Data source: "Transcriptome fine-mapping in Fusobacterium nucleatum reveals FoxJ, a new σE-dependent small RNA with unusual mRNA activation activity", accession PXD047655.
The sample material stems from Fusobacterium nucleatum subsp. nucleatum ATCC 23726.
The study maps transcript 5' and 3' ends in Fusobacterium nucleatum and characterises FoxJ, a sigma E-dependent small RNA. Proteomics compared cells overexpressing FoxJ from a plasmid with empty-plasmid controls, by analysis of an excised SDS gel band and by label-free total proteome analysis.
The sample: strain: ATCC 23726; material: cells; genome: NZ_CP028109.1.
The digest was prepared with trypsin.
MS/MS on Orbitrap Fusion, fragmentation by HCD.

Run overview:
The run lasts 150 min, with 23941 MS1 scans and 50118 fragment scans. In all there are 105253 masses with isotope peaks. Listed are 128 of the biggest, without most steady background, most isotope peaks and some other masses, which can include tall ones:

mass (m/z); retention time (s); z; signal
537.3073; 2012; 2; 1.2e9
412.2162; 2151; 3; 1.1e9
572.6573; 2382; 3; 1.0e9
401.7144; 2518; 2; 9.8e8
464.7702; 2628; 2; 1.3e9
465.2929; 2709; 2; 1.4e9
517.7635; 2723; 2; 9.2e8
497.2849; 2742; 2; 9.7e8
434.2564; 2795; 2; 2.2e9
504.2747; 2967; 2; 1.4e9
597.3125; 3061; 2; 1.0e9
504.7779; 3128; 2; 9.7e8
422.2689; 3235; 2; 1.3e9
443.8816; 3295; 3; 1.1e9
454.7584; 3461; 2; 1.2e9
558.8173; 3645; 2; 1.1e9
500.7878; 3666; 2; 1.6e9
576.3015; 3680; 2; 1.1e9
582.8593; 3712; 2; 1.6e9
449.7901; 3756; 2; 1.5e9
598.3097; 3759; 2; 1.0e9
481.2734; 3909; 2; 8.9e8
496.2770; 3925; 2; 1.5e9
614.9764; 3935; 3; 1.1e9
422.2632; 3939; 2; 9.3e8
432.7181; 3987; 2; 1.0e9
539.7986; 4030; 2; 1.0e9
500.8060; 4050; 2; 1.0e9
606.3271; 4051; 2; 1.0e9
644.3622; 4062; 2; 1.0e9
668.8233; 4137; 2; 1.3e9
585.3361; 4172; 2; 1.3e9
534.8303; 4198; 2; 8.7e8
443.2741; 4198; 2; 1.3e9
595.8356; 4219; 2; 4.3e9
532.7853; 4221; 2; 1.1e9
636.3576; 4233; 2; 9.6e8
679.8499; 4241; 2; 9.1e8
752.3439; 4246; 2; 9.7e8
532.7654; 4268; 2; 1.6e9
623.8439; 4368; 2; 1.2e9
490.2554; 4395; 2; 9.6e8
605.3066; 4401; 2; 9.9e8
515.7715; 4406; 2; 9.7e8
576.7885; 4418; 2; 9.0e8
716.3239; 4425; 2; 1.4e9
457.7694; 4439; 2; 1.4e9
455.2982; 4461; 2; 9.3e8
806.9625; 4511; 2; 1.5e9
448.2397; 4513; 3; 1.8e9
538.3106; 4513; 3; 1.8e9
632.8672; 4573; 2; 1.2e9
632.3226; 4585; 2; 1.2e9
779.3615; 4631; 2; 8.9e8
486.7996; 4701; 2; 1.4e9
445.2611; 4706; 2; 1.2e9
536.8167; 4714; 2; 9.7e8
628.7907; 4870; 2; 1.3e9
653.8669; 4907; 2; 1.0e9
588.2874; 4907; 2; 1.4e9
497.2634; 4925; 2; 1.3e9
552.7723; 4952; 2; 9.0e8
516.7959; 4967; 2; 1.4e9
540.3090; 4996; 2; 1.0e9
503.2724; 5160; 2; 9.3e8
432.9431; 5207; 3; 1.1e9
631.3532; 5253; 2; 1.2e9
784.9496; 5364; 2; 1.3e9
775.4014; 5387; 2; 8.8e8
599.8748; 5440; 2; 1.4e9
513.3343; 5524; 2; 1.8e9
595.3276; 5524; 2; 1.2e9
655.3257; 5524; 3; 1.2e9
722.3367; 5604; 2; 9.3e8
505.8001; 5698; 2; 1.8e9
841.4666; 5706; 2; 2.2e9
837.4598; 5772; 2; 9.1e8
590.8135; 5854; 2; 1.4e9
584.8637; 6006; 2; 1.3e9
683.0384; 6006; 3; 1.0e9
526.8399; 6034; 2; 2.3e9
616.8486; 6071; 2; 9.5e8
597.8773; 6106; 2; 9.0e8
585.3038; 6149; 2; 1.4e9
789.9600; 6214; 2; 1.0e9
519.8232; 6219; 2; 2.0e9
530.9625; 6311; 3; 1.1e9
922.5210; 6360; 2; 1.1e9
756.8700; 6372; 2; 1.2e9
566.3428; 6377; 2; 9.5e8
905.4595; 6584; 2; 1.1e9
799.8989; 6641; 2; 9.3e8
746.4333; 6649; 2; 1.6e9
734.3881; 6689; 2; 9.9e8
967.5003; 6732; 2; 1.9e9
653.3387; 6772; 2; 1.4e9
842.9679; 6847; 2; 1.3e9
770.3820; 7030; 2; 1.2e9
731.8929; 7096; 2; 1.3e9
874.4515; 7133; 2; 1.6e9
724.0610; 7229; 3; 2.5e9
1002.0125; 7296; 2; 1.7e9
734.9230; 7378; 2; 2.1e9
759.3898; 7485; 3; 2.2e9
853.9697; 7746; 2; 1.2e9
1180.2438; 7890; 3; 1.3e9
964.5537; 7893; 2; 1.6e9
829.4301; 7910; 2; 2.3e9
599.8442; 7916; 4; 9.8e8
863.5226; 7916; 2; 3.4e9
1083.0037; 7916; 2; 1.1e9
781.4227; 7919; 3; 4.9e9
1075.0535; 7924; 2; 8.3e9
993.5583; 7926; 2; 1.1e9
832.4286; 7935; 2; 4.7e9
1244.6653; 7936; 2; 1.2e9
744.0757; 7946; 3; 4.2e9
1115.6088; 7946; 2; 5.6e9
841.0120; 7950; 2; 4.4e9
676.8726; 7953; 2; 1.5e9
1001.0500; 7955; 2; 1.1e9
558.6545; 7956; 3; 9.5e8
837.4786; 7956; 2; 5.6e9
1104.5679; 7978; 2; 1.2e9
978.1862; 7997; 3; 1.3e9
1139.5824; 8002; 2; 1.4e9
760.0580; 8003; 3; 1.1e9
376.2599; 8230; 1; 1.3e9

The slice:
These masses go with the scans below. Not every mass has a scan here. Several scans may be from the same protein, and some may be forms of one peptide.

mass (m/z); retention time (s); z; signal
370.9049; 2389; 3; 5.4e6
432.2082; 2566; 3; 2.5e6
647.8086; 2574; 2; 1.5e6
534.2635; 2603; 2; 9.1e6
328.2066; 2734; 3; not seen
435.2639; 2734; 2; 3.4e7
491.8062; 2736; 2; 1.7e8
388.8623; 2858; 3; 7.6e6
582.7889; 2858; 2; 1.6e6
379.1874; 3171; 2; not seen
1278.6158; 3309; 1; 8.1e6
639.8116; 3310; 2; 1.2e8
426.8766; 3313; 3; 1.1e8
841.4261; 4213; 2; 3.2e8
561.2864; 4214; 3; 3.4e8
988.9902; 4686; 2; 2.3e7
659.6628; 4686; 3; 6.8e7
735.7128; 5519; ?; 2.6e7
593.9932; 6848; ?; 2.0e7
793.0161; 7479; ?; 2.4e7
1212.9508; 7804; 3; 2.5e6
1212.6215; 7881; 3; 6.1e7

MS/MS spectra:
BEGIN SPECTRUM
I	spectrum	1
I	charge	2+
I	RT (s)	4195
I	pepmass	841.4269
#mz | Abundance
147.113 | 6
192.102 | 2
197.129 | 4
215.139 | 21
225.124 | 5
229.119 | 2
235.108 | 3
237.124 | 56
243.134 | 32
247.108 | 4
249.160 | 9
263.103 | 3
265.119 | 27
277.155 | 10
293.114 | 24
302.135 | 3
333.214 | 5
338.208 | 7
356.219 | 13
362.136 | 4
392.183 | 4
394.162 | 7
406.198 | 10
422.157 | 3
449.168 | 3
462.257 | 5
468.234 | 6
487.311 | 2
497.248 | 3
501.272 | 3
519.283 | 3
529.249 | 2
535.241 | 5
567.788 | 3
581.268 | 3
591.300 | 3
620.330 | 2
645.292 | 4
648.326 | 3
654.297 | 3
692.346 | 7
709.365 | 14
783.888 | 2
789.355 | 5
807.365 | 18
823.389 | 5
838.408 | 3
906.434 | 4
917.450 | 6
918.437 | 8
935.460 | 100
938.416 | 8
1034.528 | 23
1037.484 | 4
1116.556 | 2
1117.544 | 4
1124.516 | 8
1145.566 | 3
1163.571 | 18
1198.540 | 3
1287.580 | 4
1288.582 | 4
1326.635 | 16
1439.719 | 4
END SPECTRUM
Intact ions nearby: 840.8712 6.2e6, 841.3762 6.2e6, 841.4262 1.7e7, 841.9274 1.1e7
Best hit: ELLYEVPEGGRYEK [very strong, 99%]
From: Beta-eliminating lyase (tnaA, D5RF17)
Matched peaks:
147.11 y1
709.37 y6
838.41 y7
935.46 y8
468.23 y8 2+
1034.53 y9
1163.57 y10
1326.64 y11
1439.72 y12
243.13 b2
356.22 b3
519.28 b4
648.33 b5
917.45 y8-H2O
918.44 y8-NH3
1145.57 y10-H2O
225.12 b2-H2O
338.21 b3-H2O
501.27 b4-H2O
215.14 a2
620.33 a5
197.13 internal-VP
229.12 internal-EV
249.16 internal-LY-CO
277.16 internal-LY
293.11 internal-YE
392.18 internal-YEV
406.20 internal-LYE
497.25 internal-PEGGR
Apparently also in the isolation window: TYEYSVDMTEESVK (2+), giving b2 265.12, y3 333.21, b3 394.16, y4 462.26, y5 591.30, y6 692.35, y7 823.39, y8 938.42, y9 1037.48, y10 1124.52, y11 1287.58

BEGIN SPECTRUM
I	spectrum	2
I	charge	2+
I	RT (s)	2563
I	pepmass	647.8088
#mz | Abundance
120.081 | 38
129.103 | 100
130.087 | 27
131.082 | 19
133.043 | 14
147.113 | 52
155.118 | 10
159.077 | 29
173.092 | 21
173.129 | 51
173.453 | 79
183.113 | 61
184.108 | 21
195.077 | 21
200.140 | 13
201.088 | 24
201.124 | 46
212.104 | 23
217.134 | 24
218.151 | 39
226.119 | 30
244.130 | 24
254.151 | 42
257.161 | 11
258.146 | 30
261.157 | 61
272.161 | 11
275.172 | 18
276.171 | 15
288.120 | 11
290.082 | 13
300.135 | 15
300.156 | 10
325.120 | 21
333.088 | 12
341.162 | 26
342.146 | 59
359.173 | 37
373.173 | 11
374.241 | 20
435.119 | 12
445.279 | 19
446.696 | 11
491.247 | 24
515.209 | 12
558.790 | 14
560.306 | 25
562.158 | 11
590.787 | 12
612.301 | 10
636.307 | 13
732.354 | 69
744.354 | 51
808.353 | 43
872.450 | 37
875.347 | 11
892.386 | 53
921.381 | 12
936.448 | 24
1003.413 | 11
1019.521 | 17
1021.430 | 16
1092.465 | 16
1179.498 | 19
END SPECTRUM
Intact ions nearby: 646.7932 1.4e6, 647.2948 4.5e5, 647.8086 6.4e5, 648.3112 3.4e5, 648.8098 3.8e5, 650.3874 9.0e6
Best hit: NPFKGDM[Oxidation]DINK [very strong, 99%]
From: Beta-eliminating lyase (tnaA, D5RF17)
Matched peaks:
147.11 y1
261.16 y2
374.24 y3
636.31 y5
808.35 y7
936.45 y8
590.79 y10 2+
212.10 b2
359.17 b3
921.38 b8
129.10 y1-H2O
130.09 y1-NH3
244.13 y2-NH3
744.35 y7-CH4SO
872.45 y8-CH4SO
1019.52 y9-CH4SO
558.79 y10-CH4SO 2+
195.08 b2-NH3
341.16 b3-H2O
342.15 b3-NH3
184.11 a2
435.12 internal-GDM[Oxidation]D
120.08 immonium F

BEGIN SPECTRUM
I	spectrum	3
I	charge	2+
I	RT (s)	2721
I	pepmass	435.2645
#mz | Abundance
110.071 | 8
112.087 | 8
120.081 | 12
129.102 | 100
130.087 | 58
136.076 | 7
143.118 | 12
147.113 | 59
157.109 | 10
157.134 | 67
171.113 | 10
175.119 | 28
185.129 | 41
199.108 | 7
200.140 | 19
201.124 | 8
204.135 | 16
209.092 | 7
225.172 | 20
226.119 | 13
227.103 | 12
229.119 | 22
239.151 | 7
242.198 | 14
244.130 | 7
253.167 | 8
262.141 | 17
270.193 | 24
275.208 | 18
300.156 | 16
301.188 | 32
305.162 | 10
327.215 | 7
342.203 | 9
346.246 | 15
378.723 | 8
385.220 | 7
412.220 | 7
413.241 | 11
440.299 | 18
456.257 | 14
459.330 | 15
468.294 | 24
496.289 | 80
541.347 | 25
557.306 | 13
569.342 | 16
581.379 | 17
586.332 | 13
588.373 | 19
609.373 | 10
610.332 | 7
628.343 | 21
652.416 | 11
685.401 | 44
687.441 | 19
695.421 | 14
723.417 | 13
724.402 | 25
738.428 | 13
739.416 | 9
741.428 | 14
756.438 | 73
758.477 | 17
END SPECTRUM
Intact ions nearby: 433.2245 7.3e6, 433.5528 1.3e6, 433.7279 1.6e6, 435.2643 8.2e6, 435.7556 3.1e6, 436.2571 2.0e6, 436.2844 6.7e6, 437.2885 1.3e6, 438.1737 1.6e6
Best hit: LAVREPGK [very strong, 99%]
From: Beta-eliminating lyase (tnaA, D5RF17)
Matched peaks:
147.11 y1
204.14 y2
301.19 y3
586.33 y5
685.40 y6
756.44 y7
378.72 y7 2+
185.13 b2
440.30 b4
569.34 b5
723.42 b7
129.10 y1-H2O
130.09 y1-NH3
412.22 y4-H2O
738.43 y7-H2O
739.42 y7-NH3
157.13 a2
541.35 a5
695.42 a7
327.22 internal-AVR
385.22 internal-VRE
456.26 internal-AVRE
112.09 immonium R-NH3

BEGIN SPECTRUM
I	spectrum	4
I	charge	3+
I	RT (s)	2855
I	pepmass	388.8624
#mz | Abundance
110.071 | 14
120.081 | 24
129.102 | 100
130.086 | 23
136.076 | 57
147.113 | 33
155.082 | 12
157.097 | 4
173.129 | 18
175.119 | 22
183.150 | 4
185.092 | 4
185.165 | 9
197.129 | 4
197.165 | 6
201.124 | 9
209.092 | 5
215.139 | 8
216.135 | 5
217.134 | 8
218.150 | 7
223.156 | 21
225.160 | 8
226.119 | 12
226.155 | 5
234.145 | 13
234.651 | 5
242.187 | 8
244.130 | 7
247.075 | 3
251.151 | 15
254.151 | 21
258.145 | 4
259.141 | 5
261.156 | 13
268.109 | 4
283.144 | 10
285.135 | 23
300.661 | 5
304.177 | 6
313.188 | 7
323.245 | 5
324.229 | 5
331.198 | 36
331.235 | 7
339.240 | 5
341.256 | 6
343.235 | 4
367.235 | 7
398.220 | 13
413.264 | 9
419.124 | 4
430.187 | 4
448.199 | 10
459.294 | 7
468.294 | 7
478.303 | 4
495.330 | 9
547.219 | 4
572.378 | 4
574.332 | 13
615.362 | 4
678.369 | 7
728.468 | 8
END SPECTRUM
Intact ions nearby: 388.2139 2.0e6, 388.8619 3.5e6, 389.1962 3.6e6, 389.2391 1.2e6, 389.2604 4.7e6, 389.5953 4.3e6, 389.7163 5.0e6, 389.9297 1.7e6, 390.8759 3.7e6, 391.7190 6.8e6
Best hit: PFKGDMDINK [weak, 45%]
From: Beta-eliminating lyase (tnaA, D5RF17), if the peptide is right
Matched peaks:
147.11 y1
261.16 y2
129.10 y1-H2O
130.09 y1-NH3
244.13 y2-NH3
217.13 a2
120.08 immonium F

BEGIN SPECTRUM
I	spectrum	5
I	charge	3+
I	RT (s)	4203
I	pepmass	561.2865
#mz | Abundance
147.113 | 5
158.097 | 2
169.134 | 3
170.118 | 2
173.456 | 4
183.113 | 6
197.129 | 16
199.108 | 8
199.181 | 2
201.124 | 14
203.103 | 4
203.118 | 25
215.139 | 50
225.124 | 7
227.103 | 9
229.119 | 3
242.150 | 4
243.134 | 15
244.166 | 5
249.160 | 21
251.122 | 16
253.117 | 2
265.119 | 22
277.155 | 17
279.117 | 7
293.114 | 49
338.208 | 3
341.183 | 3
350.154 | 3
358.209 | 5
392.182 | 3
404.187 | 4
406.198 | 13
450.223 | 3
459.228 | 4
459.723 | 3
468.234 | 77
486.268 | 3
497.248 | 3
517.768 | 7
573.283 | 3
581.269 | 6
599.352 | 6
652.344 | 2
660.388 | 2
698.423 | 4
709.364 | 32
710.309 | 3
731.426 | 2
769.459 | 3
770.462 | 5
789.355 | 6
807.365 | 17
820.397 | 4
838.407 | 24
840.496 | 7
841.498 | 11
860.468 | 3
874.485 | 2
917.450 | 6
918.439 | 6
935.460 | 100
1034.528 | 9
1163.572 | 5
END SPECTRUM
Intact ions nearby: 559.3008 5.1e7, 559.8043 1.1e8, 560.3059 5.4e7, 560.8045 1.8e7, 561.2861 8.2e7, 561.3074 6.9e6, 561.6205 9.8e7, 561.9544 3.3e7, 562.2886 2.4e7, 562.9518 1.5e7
The same neutral mass as scan 1, in a different charge state and at about the same time. Shared peaks include scan 1's b2, y1, y6, y7, y8, y8 2+, y9 and y10.
Best hit: ELLYEVPEGGRYEK [very strong, 99%]
From: Beta-eliminating lyase (tnaA, D5RF17)
Matched peaks:
147.11 y1
652.34 y5
709.36 y6
838.41 y7
935.46 y8
468.23 y8 2+
1034.53 y9
517.77 y9 2+
1163.57 y10
243.13 b2
820.40 y7-H2O
917.45 y8-H2O
918.44 y8-NH3
459.23 y8-H2O 2+
459.72 y8-NH3 2+
573.28 y10-H2O 2+
225.12 b2-H2O
338.21 b3-H2O
215.14 a2
169.13 internal-VP-CO
197.13 internal-VP
199.11 internal-PE-CO
201.12 internal-EV-CO
227.10 internal-PE
229.12 internal-EV
249.16 internal-LY-CO
265.12 internal-YE-CO
277.16 internal-LY
293.11 internal-YE
392.18 internal-YEV
406.20 internal-LYE
497.25 internal-PEGGR
Apparently also in the isolation window: FMAAVLQNPK (2+), giving y2 244.17, b2 279.12, b3 350.15, y3 358.21, y4 486.27, y5 599.35, y6 698.42, y7 769.46, y8 840.50

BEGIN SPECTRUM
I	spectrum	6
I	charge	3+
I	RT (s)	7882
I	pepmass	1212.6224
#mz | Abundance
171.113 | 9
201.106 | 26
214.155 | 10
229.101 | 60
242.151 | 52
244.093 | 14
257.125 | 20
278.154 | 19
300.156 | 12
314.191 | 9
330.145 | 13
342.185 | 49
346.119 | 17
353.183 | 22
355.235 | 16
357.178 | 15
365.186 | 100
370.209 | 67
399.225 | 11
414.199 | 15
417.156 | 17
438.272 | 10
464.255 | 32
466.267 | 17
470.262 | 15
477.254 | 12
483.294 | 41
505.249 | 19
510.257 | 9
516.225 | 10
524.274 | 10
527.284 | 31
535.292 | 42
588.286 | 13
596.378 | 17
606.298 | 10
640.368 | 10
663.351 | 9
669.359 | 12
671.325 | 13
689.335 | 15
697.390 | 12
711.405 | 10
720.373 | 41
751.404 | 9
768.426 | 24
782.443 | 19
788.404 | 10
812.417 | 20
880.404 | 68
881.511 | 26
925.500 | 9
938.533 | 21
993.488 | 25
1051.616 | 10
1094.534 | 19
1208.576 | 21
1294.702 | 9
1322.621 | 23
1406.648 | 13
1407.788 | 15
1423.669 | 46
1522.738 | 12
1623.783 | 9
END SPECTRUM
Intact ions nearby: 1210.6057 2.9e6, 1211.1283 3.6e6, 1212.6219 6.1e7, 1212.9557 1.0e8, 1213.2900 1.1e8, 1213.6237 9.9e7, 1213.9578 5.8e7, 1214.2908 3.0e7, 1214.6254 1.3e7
Best hit: LQQLIDAVGIENIPMIYTTVTNNTIC[Carbamidomethyl]GQAVSMK [very strong, 99%]
From: Beta-eliminating lyase (tnaA, D5RF17)
Matched peaks:
278.15 y2
365.19 y3
464.26 y4
535.29 y5
663.35 y6
720.37 y7
880.40 y8
993.49 y9
1094.53 y10
1208.58 y11
1322.62 y12
1423.67 y13
1522.74 y14
1623.78 y15
242.15 b2
370.21 b3
483.29 b4
596.38 b5
711.41 b6
782.44 b7
881.51 b8
938.53 b9
1051.62 b10
1294.70 b12
1407.79 b13
1406.65 y13-NH3
353.18 b3-NH3
466.27 b4-NH3
214.16 a2
171.11 internal-AV
201.11 internal-PM-CO
229.10 internal-PM
244.09 internal-EN
257.13 internal-QQ
300.16 internal-IDA
342.19 internal-IPM
346.12 internal-C[Carbamidomethyl]GQ
355.24 internal-QLI
357.18 internal-IEN
399.23 internal-IDAV
414.20 internal-GIEN
417.16 internal-C[Carbamidomethyl]GQA
470.26 internal-QLID
505.25 internal-PMIY
606.30 internal-PMIYT

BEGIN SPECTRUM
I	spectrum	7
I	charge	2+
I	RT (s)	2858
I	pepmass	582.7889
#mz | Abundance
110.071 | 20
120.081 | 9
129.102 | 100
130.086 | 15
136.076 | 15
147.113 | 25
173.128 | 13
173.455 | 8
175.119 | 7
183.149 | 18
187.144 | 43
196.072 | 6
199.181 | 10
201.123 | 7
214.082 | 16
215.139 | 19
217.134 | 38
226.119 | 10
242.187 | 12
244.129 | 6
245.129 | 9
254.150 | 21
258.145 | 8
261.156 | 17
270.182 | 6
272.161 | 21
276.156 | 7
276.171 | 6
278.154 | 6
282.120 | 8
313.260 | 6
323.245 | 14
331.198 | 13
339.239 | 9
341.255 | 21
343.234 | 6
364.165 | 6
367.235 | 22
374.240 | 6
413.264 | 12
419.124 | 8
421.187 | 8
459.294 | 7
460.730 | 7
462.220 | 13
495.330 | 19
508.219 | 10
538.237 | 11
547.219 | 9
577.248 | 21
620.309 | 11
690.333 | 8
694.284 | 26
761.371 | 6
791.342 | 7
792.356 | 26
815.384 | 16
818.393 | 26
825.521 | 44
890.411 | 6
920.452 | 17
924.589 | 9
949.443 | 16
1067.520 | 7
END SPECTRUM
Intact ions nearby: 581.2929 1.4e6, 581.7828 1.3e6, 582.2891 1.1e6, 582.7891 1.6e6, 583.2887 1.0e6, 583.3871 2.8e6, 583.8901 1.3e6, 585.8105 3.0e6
Against scan 2, this peptide measures about 130.04 Da lighter. Recurring here: that scan's y1, y2 and y3. Shifted by that mass: that scan's b8 to 791.34 (b7 here).
Best hit: PFKGDMDINK [very strong, 99%]
From: Beta-eliminating lyase (tnaA, D5RF17)
Matched peaks:
147.11 y1
261.16 y2
374.24 y3
620.31 y5
792.36 y7
920.45 y8
460.73 y8 2+
1067.52 y9
245.13 b2
791.34 b7
129.10 y1-H2O
130.09 y1-NH3
244.13 y2-NH3
217.13 a2
419.12 internal-GDMD
120.08 immonium F

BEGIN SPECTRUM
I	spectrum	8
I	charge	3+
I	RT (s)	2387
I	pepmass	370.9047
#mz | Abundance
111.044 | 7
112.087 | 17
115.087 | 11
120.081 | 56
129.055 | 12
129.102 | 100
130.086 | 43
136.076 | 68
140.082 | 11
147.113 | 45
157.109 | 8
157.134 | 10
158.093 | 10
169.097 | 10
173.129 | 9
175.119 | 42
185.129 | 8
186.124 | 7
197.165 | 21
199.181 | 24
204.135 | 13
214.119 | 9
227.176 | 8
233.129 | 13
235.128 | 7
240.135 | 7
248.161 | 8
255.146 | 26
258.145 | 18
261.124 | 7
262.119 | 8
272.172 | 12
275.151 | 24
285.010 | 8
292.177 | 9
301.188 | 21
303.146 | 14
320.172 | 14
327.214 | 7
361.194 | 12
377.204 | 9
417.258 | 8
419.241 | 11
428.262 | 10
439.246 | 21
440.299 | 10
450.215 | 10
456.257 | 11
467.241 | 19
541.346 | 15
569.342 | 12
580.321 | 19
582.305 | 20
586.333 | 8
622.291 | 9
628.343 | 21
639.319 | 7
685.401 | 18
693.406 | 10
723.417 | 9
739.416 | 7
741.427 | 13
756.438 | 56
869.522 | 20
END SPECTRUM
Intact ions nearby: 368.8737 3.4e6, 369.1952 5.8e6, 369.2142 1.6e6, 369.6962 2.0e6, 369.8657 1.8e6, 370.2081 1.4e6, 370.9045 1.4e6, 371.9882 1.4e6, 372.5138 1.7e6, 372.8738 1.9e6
Compared with scan 3, the neutral mass is about 241.18 Da heavier. Recurring here: scan 3's y1, y2, y3, y5, y6 and y7.
Best hit: KILAVREPGK [very strong, 99%]
From: Beta-eliminating lyase (tnaA, D5RF17)
Matched peaks:
147.11 y1
204.14 y2
301.19 y3
586.33 y5
685.40 y6
756.44 y7
869.52 y8
129.10 y1-H2O
130.09 y1-NH3
186.12 y2-H2O
739.42 y7-NH3
327.21 internal-AVR
440.30 internal-LAVR
456.26 internal-AVRE
112.09 immonium R-NH3

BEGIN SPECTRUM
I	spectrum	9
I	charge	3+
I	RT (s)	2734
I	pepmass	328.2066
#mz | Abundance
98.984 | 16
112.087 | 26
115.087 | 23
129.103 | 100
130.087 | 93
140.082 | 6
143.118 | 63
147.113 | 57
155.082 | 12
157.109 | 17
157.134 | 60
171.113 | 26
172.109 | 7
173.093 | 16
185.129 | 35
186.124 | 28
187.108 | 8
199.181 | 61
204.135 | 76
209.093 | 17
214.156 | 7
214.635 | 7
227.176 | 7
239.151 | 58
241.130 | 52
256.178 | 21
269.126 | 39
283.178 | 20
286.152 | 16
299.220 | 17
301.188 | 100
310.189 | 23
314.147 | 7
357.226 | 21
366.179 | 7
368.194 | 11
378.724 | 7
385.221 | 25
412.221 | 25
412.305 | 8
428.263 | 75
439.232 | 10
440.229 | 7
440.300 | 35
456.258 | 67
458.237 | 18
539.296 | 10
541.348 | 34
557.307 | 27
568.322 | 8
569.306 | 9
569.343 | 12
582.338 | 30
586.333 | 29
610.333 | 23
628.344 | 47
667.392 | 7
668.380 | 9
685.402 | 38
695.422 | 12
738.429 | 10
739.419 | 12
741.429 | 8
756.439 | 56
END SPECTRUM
Compared with scan 3, the neutral mass is about 113.08 Da heavier. Shared peaks include scan 3's y1, y2, y3, y5, y6, y7 and y7 2+.
Best hit: ILAVREPGK [very strong, 99%]
From: Beta-eliminating lyase (tnaA, D5RF17)
Matched peaks:
147.11 y1
204.14 y2
301.19 y3
586.33 y5
685.40 y6
756.44 y7
378.72 y7 2+
227.18 b2
129.10 y1-H2O
130.09 y1-NH3
186.12 y2-H2O
187.11 y2-NH3
283.18 y3-H2O
412.22 y4-H2O
568.32 y5-H2O
569.31 y5-NH3
667.39 y6-H2O
668.38 y6-NH3
738.43 y7-H2O
739.42 y7-NH3
199.18 a2
385.22 internal-VRE
440.23 internal-REPG
440.30 internal-LAVR
456.26 internal-AVRE
112.09 immonium R-NH3

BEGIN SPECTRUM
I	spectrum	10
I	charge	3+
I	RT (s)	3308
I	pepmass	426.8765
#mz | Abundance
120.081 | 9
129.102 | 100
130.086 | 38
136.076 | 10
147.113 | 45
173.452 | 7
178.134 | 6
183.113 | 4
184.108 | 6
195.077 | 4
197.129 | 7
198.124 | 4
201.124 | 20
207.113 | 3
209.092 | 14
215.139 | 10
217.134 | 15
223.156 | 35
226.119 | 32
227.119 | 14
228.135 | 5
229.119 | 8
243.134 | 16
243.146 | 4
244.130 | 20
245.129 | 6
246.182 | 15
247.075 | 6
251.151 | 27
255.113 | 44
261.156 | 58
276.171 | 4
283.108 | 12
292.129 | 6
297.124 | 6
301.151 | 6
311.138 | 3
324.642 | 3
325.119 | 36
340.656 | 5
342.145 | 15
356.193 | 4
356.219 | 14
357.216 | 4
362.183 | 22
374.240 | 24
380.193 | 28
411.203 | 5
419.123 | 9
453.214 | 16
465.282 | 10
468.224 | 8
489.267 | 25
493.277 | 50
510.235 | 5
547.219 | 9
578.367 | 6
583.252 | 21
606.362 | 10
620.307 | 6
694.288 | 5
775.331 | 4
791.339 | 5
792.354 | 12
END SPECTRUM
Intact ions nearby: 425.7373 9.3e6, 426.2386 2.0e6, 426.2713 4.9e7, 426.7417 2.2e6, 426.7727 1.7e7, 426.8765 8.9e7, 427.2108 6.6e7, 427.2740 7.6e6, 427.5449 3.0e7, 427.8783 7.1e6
Compared with scan 2, this peptide measures about 16.00 Da lighter. Recurring here: that scan's y1, y2 and y3. Moved by the same mass: scan 2's y5 to 620.31, y7 to 792.35.
Best hit: NPFKGDMDINK [very strong, 99%]
From: Beta-eliminating lyase (tnaA, D5RF17)
Matched peaks:
147.11 y1
261.16 y2
374.24 y3
489.27 y4
620.31 y5
792.35 y7
129.10 y1-H2O
130.09 y1-NH3
243.15 y2-H2O
244.13 y2-NH3
357.22 y3-NH3
775.33 y7-NH3
195.08 b2-NH3
342.15 b3-NH3
184.11 a2
301.15 internal-KGD
419.12 internal-GDMD
120.08 immonium F

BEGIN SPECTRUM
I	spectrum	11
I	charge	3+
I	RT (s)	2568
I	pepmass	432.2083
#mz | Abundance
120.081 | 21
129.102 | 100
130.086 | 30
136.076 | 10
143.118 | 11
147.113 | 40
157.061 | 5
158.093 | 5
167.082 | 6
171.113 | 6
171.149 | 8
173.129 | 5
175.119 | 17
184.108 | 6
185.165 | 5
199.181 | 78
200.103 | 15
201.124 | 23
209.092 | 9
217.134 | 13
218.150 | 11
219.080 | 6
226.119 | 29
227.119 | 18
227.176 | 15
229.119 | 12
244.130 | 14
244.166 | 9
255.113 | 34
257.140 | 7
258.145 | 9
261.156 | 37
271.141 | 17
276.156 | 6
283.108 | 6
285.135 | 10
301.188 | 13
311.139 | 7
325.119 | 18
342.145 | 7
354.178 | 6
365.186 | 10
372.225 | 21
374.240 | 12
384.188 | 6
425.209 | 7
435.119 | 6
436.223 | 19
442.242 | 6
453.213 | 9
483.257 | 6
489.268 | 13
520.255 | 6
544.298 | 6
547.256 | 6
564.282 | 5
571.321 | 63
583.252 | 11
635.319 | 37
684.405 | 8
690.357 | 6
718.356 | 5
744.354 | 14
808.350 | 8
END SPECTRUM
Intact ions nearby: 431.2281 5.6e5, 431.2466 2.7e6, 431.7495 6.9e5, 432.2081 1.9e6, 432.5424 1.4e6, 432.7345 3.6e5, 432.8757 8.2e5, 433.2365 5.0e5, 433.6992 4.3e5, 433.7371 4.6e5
The same neutral mass as scan 2, at another charge and at about the same time. Shared peaks include scan 2's y1, y2, y3 and y7.
Best hit: NPFKGDM[Oxidation]DINK [very strong, 99%]
From: Beta-eliminating lyase (tnaA, D5RF17)
Matched peaks:
147.11 y1
261.16 y2
374.24 y3
489.27 y4
808.35 y7
129.10 y1-H2O
130.09 y1-NH3
244.13 y2-NH3
744.35 y7-CH4SO
342.15 b3-NH3
184.11 a2
120.08 immonium F

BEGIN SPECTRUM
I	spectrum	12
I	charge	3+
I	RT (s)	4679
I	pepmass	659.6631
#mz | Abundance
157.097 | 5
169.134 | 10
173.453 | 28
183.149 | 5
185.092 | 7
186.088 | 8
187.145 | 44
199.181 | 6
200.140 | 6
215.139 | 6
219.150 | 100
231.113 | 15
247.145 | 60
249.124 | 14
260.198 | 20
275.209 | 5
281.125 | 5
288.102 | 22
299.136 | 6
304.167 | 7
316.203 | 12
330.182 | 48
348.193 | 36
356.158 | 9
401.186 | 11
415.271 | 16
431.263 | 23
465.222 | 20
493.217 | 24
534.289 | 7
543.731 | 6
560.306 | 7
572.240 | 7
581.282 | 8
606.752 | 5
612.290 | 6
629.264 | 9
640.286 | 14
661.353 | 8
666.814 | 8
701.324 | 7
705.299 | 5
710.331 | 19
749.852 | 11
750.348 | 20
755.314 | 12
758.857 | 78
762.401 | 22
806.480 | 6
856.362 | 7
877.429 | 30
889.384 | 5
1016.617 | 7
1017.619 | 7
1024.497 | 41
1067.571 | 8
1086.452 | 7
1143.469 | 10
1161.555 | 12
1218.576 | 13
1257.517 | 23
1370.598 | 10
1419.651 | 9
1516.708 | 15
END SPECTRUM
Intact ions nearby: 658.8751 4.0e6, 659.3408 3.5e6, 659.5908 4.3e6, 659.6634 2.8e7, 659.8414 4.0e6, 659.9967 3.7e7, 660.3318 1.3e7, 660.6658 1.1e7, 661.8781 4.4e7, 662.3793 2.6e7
Best hit: VFTIPSNGHFDTTEGNIK [very strong, 99%]
From: Beta-eliminating lyase (tnaA, D5RF17)
Matched peaks:
260.20 y2
431.26 y4
560.31 y5
661.35 y6
762.40 y7
877.43 y8
1024.50 y9
1161.56 y10
581.28 y10 2+
1218.58 y11
666.81 y12 2+
1419.65 y13
710.33 y13 2+
1516.71 y14
758.86 y14 2+
247.15 b2
348.19 b3
701.32 y13-H2O 2+
749.85 y14-H2O 2+
750.35 y14-NH3 2+
330.18 b3-H2O
219.15 a2
157.10 internal-PS-CO
185.09 internal-PS
187.15 internal-TI-CO
215.14 internal-TI
231.11 internal-FT-H2O
249.12 internal-FT
281.13 internal-PSN-H2O
299.14 internal-PSN
356.16 internal-PSNG
493.22 internal-PSNGH
640.29 internal-PSNGHF

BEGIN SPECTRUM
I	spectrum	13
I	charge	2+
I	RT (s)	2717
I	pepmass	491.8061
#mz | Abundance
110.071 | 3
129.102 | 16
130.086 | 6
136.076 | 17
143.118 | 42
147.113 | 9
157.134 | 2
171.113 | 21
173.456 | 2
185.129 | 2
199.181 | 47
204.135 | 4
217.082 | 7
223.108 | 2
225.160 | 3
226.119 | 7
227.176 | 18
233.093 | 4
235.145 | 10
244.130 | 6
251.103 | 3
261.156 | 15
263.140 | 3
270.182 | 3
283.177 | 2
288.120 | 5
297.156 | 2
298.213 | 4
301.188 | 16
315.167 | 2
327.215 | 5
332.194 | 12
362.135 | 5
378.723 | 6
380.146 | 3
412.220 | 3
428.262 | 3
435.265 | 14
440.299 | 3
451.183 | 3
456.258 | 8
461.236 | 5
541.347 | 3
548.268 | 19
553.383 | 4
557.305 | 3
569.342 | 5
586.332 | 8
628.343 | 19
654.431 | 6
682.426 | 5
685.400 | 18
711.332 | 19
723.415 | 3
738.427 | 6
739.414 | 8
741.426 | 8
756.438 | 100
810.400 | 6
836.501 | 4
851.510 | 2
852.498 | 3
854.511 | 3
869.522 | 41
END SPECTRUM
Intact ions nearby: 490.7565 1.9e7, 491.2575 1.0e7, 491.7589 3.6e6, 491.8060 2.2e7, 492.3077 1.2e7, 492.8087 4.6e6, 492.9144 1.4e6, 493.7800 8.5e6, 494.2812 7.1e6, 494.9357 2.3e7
Same neutral mass as scan 9, at another charge and at about the same time. Recurring here: scan 9's b2, y1, y2, y3, y5, y6, y7 and y7 2+.
Best hit: ILAVREPGK [very strong, 99%]
From: Beta-eliminating lyase (tnaA, D5RF17)
Matched peaks:
147.11 y1
204.14 y2
301.19 y3
586.33 y5
685.40 y6
756.44 y7
378.72 y7 2+
869.52 y8
435.27 y8 2+
227.18 b2
298.21 b3
553.38 b5
682.43 b6
836.50 b8
129.10 y1-H2O
130.09 y1-NH3
283.18 y3-H2O
412.22 y4-H2O
738.43 y7-H2O
739.41 y7-NH3
851.51 y8-H2O
852.50 y8-NH3
199.18 a2
654.43 a6
157.13 internal-LA-CO
185.13 internal-LA
327.22 internal-AVR
440.30 internal-LAVR
456.26 internal-AVRE
Apparently also in the isolation window: GLVYSEANK (2+), giving b2 171.11, y2 261.16, b3 270.18, y3 332.19, y4 461.24, y5 548.27, y6 711.33, y7 810.40

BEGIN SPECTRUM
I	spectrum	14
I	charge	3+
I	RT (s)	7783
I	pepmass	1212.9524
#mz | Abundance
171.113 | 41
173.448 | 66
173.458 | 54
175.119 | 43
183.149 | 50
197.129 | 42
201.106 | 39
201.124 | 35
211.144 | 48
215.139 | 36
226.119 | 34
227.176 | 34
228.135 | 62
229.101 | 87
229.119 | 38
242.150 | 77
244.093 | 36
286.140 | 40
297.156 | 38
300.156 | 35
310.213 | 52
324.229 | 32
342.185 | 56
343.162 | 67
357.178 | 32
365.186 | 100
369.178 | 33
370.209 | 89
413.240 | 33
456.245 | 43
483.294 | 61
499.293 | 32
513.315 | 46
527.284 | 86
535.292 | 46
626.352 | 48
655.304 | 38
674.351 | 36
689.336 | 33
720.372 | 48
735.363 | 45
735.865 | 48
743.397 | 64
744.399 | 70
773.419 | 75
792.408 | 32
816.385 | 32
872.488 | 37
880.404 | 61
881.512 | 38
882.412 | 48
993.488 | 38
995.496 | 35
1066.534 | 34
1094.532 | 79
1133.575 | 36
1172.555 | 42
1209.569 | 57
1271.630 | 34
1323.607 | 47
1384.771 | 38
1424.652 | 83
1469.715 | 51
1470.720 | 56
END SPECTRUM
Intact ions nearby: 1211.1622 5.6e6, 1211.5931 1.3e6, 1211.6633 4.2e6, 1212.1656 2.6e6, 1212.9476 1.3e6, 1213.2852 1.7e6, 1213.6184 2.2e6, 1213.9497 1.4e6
Relative to scan 6, the neutral mass is about 0.99 Da heavier. The peaks in common include that scan's b4, b8, y3, y5, y7, y8, y9 and y10. Shifted by that mass: scan 6's y11 to 1209.57, y12 to 1323.61, y13 to 1424.65.
Best hit: LQQLIDAVGIENIPMIYTTVTNN[Deamidated]TIC[Carbamidomethyl]GQAVSMK [strong, 85%]; LQQLIDAVGIENIPMIYTTVTN[Deamidated]NTIC[Carbamidomethyl]GQAVSMK [very weak, 5%]
The site of the modification is ambiguous.
From: Beta-eliminating lyase (tnaA, D5RF17)
Matched peaks (top candidate):
365.19 y3
535.29 y5
720.37 y7
880.40 y8
993.49 y9
1094.53 y10
1209.57 y11
1323.61 y12
1424.65 y13
242.15 b2
370.21 b3
483.29 b4
881.51 b8
228.14 internal-AVG
286.14 internal-DAV
300.16 internal-IDA
342.19 internal-IPM
343.16 internal-DAVG
357.18 internal-IEN
413.24 internal-LIDA

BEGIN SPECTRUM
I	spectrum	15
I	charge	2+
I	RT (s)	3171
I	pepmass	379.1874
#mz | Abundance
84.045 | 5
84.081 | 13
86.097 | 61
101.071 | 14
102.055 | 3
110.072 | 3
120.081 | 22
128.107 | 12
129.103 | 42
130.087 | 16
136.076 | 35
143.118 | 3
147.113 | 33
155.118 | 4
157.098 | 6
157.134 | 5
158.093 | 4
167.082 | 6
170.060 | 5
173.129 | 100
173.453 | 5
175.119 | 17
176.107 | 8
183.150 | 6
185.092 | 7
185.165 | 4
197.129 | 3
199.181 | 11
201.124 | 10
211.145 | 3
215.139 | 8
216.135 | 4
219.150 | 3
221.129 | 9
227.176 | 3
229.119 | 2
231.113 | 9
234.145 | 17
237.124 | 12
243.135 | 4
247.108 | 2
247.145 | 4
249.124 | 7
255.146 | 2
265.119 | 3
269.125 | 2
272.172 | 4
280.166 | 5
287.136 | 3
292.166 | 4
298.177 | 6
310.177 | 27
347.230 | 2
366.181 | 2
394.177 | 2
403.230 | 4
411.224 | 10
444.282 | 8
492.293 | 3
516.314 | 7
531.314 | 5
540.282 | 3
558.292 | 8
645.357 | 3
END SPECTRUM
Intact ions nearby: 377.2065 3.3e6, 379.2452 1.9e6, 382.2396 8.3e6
Best hit: [Gln->pyro-Glu]-QMGSVPR [strong, 85%]
From: Beta-eliminating lyase (tnaA, D5RF17)
Matched peaks:
175.12 y1
272.17 y2
158.09 y1-NH3
255.15 y2-NH3
221.13 y4-NH3 2+
84.05 a1
101.07 immonium Q

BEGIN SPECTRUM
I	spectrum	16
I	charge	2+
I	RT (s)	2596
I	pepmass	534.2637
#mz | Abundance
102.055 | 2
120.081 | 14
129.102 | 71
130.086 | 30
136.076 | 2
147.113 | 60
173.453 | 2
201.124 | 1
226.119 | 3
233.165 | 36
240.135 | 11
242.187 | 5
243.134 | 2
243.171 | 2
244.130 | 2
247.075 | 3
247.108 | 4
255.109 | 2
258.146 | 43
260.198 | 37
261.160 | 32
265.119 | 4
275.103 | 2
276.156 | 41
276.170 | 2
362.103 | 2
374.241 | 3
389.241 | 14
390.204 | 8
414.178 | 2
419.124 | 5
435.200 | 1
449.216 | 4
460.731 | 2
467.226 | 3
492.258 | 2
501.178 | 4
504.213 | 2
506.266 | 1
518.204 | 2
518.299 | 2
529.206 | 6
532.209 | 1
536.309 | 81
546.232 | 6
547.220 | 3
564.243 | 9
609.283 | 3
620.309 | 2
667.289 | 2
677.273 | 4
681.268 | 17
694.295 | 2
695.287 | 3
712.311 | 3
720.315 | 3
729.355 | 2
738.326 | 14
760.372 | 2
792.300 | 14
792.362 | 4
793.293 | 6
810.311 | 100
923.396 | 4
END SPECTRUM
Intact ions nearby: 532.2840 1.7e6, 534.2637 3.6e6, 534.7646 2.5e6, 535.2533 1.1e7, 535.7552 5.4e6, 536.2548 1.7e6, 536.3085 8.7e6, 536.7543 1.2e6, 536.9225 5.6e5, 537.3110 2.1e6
Relative to scan 7, this peptide measures about 97.05 Da lighter. Recurring here: that scan's y1, y2, y3, y5, y7 and y8 2+. Moved by the same mass: scan 7's b7 to 694.30 (b6 here).
Best hit: FKGDMDINK [very strong, 99%]
From: Beta-eliminating lyase (tnaA, D5RF17)
Matched peaks:
147.11 y1
261.16 y2
374.24 y3
620.31 y5
792.36 y7
460.73 y8 2+
276.17 b2
694.30 b6
129.10 y1-H2O
130.09 y1-NH3
244.13 y2-NH3
677.27 b6-NH3
362.10 internal-DMD
419.12 internal-GDMD
120.08 immonium F

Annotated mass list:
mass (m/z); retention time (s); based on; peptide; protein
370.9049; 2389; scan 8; KILAVREPGK; tnaA
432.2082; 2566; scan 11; NPFKGDM[Oxidation]DINK; tnaA
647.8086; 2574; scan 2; NPFKGDM[Oxidation]DINK; tnaA
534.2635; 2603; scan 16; FKGDMDINK; tnaA
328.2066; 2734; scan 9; ILAVREPGK; tnaA
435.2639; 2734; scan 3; LAVREPGK; tnaA
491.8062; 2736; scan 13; ILAVREPGK; tnaA
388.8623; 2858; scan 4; PFKGDMDINK (only a guess); tnaA, if the peptide is right
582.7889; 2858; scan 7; PFKGDMDINK; tnaA
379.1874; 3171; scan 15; [Gln->pyro-Glu]-QMGSVPR; tnaA
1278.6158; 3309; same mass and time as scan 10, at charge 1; NPFKGDMDINK; tnaA
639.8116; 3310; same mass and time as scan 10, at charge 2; NPFKGDMDINK; tnaA
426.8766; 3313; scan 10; NPFKGDMDINK; tnaA
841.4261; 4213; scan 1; ELLYEVPEGGRYEK; tnaA
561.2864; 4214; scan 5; ELLYEVPEGGRYEK; tnaA
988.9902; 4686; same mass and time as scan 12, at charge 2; VFTIPSNGHFDTTEGNIK; tnaA
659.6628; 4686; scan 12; VFTIPSNGHFDTTEGNIK; tnaA
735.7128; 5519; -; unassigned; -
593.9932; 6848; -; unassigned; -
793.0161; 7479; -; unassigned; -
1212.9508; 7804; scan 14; LQQLIDAVGIENIPMIYTTVTNN[Deamidated]TIC[Carbamidomethyl]GQAVSMK (site uncertain); tnaA
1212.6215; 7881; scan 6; LQQLIDAVGIENIPMIYTTVTNNTIC[Carbamidomethyl]GQAVSMK; tnaA

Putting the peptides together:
- Scans 1, 2, 3, 5, 6, 7, 8, 9, 10, 11, 12, 13, 14, 15 and 16: 10 peptides of Beta-eliminating lyase (tnaA, D5RF17). These scans cover residues 161-195 and 201-258 of its 545 residues. Scan 4 may belong here too.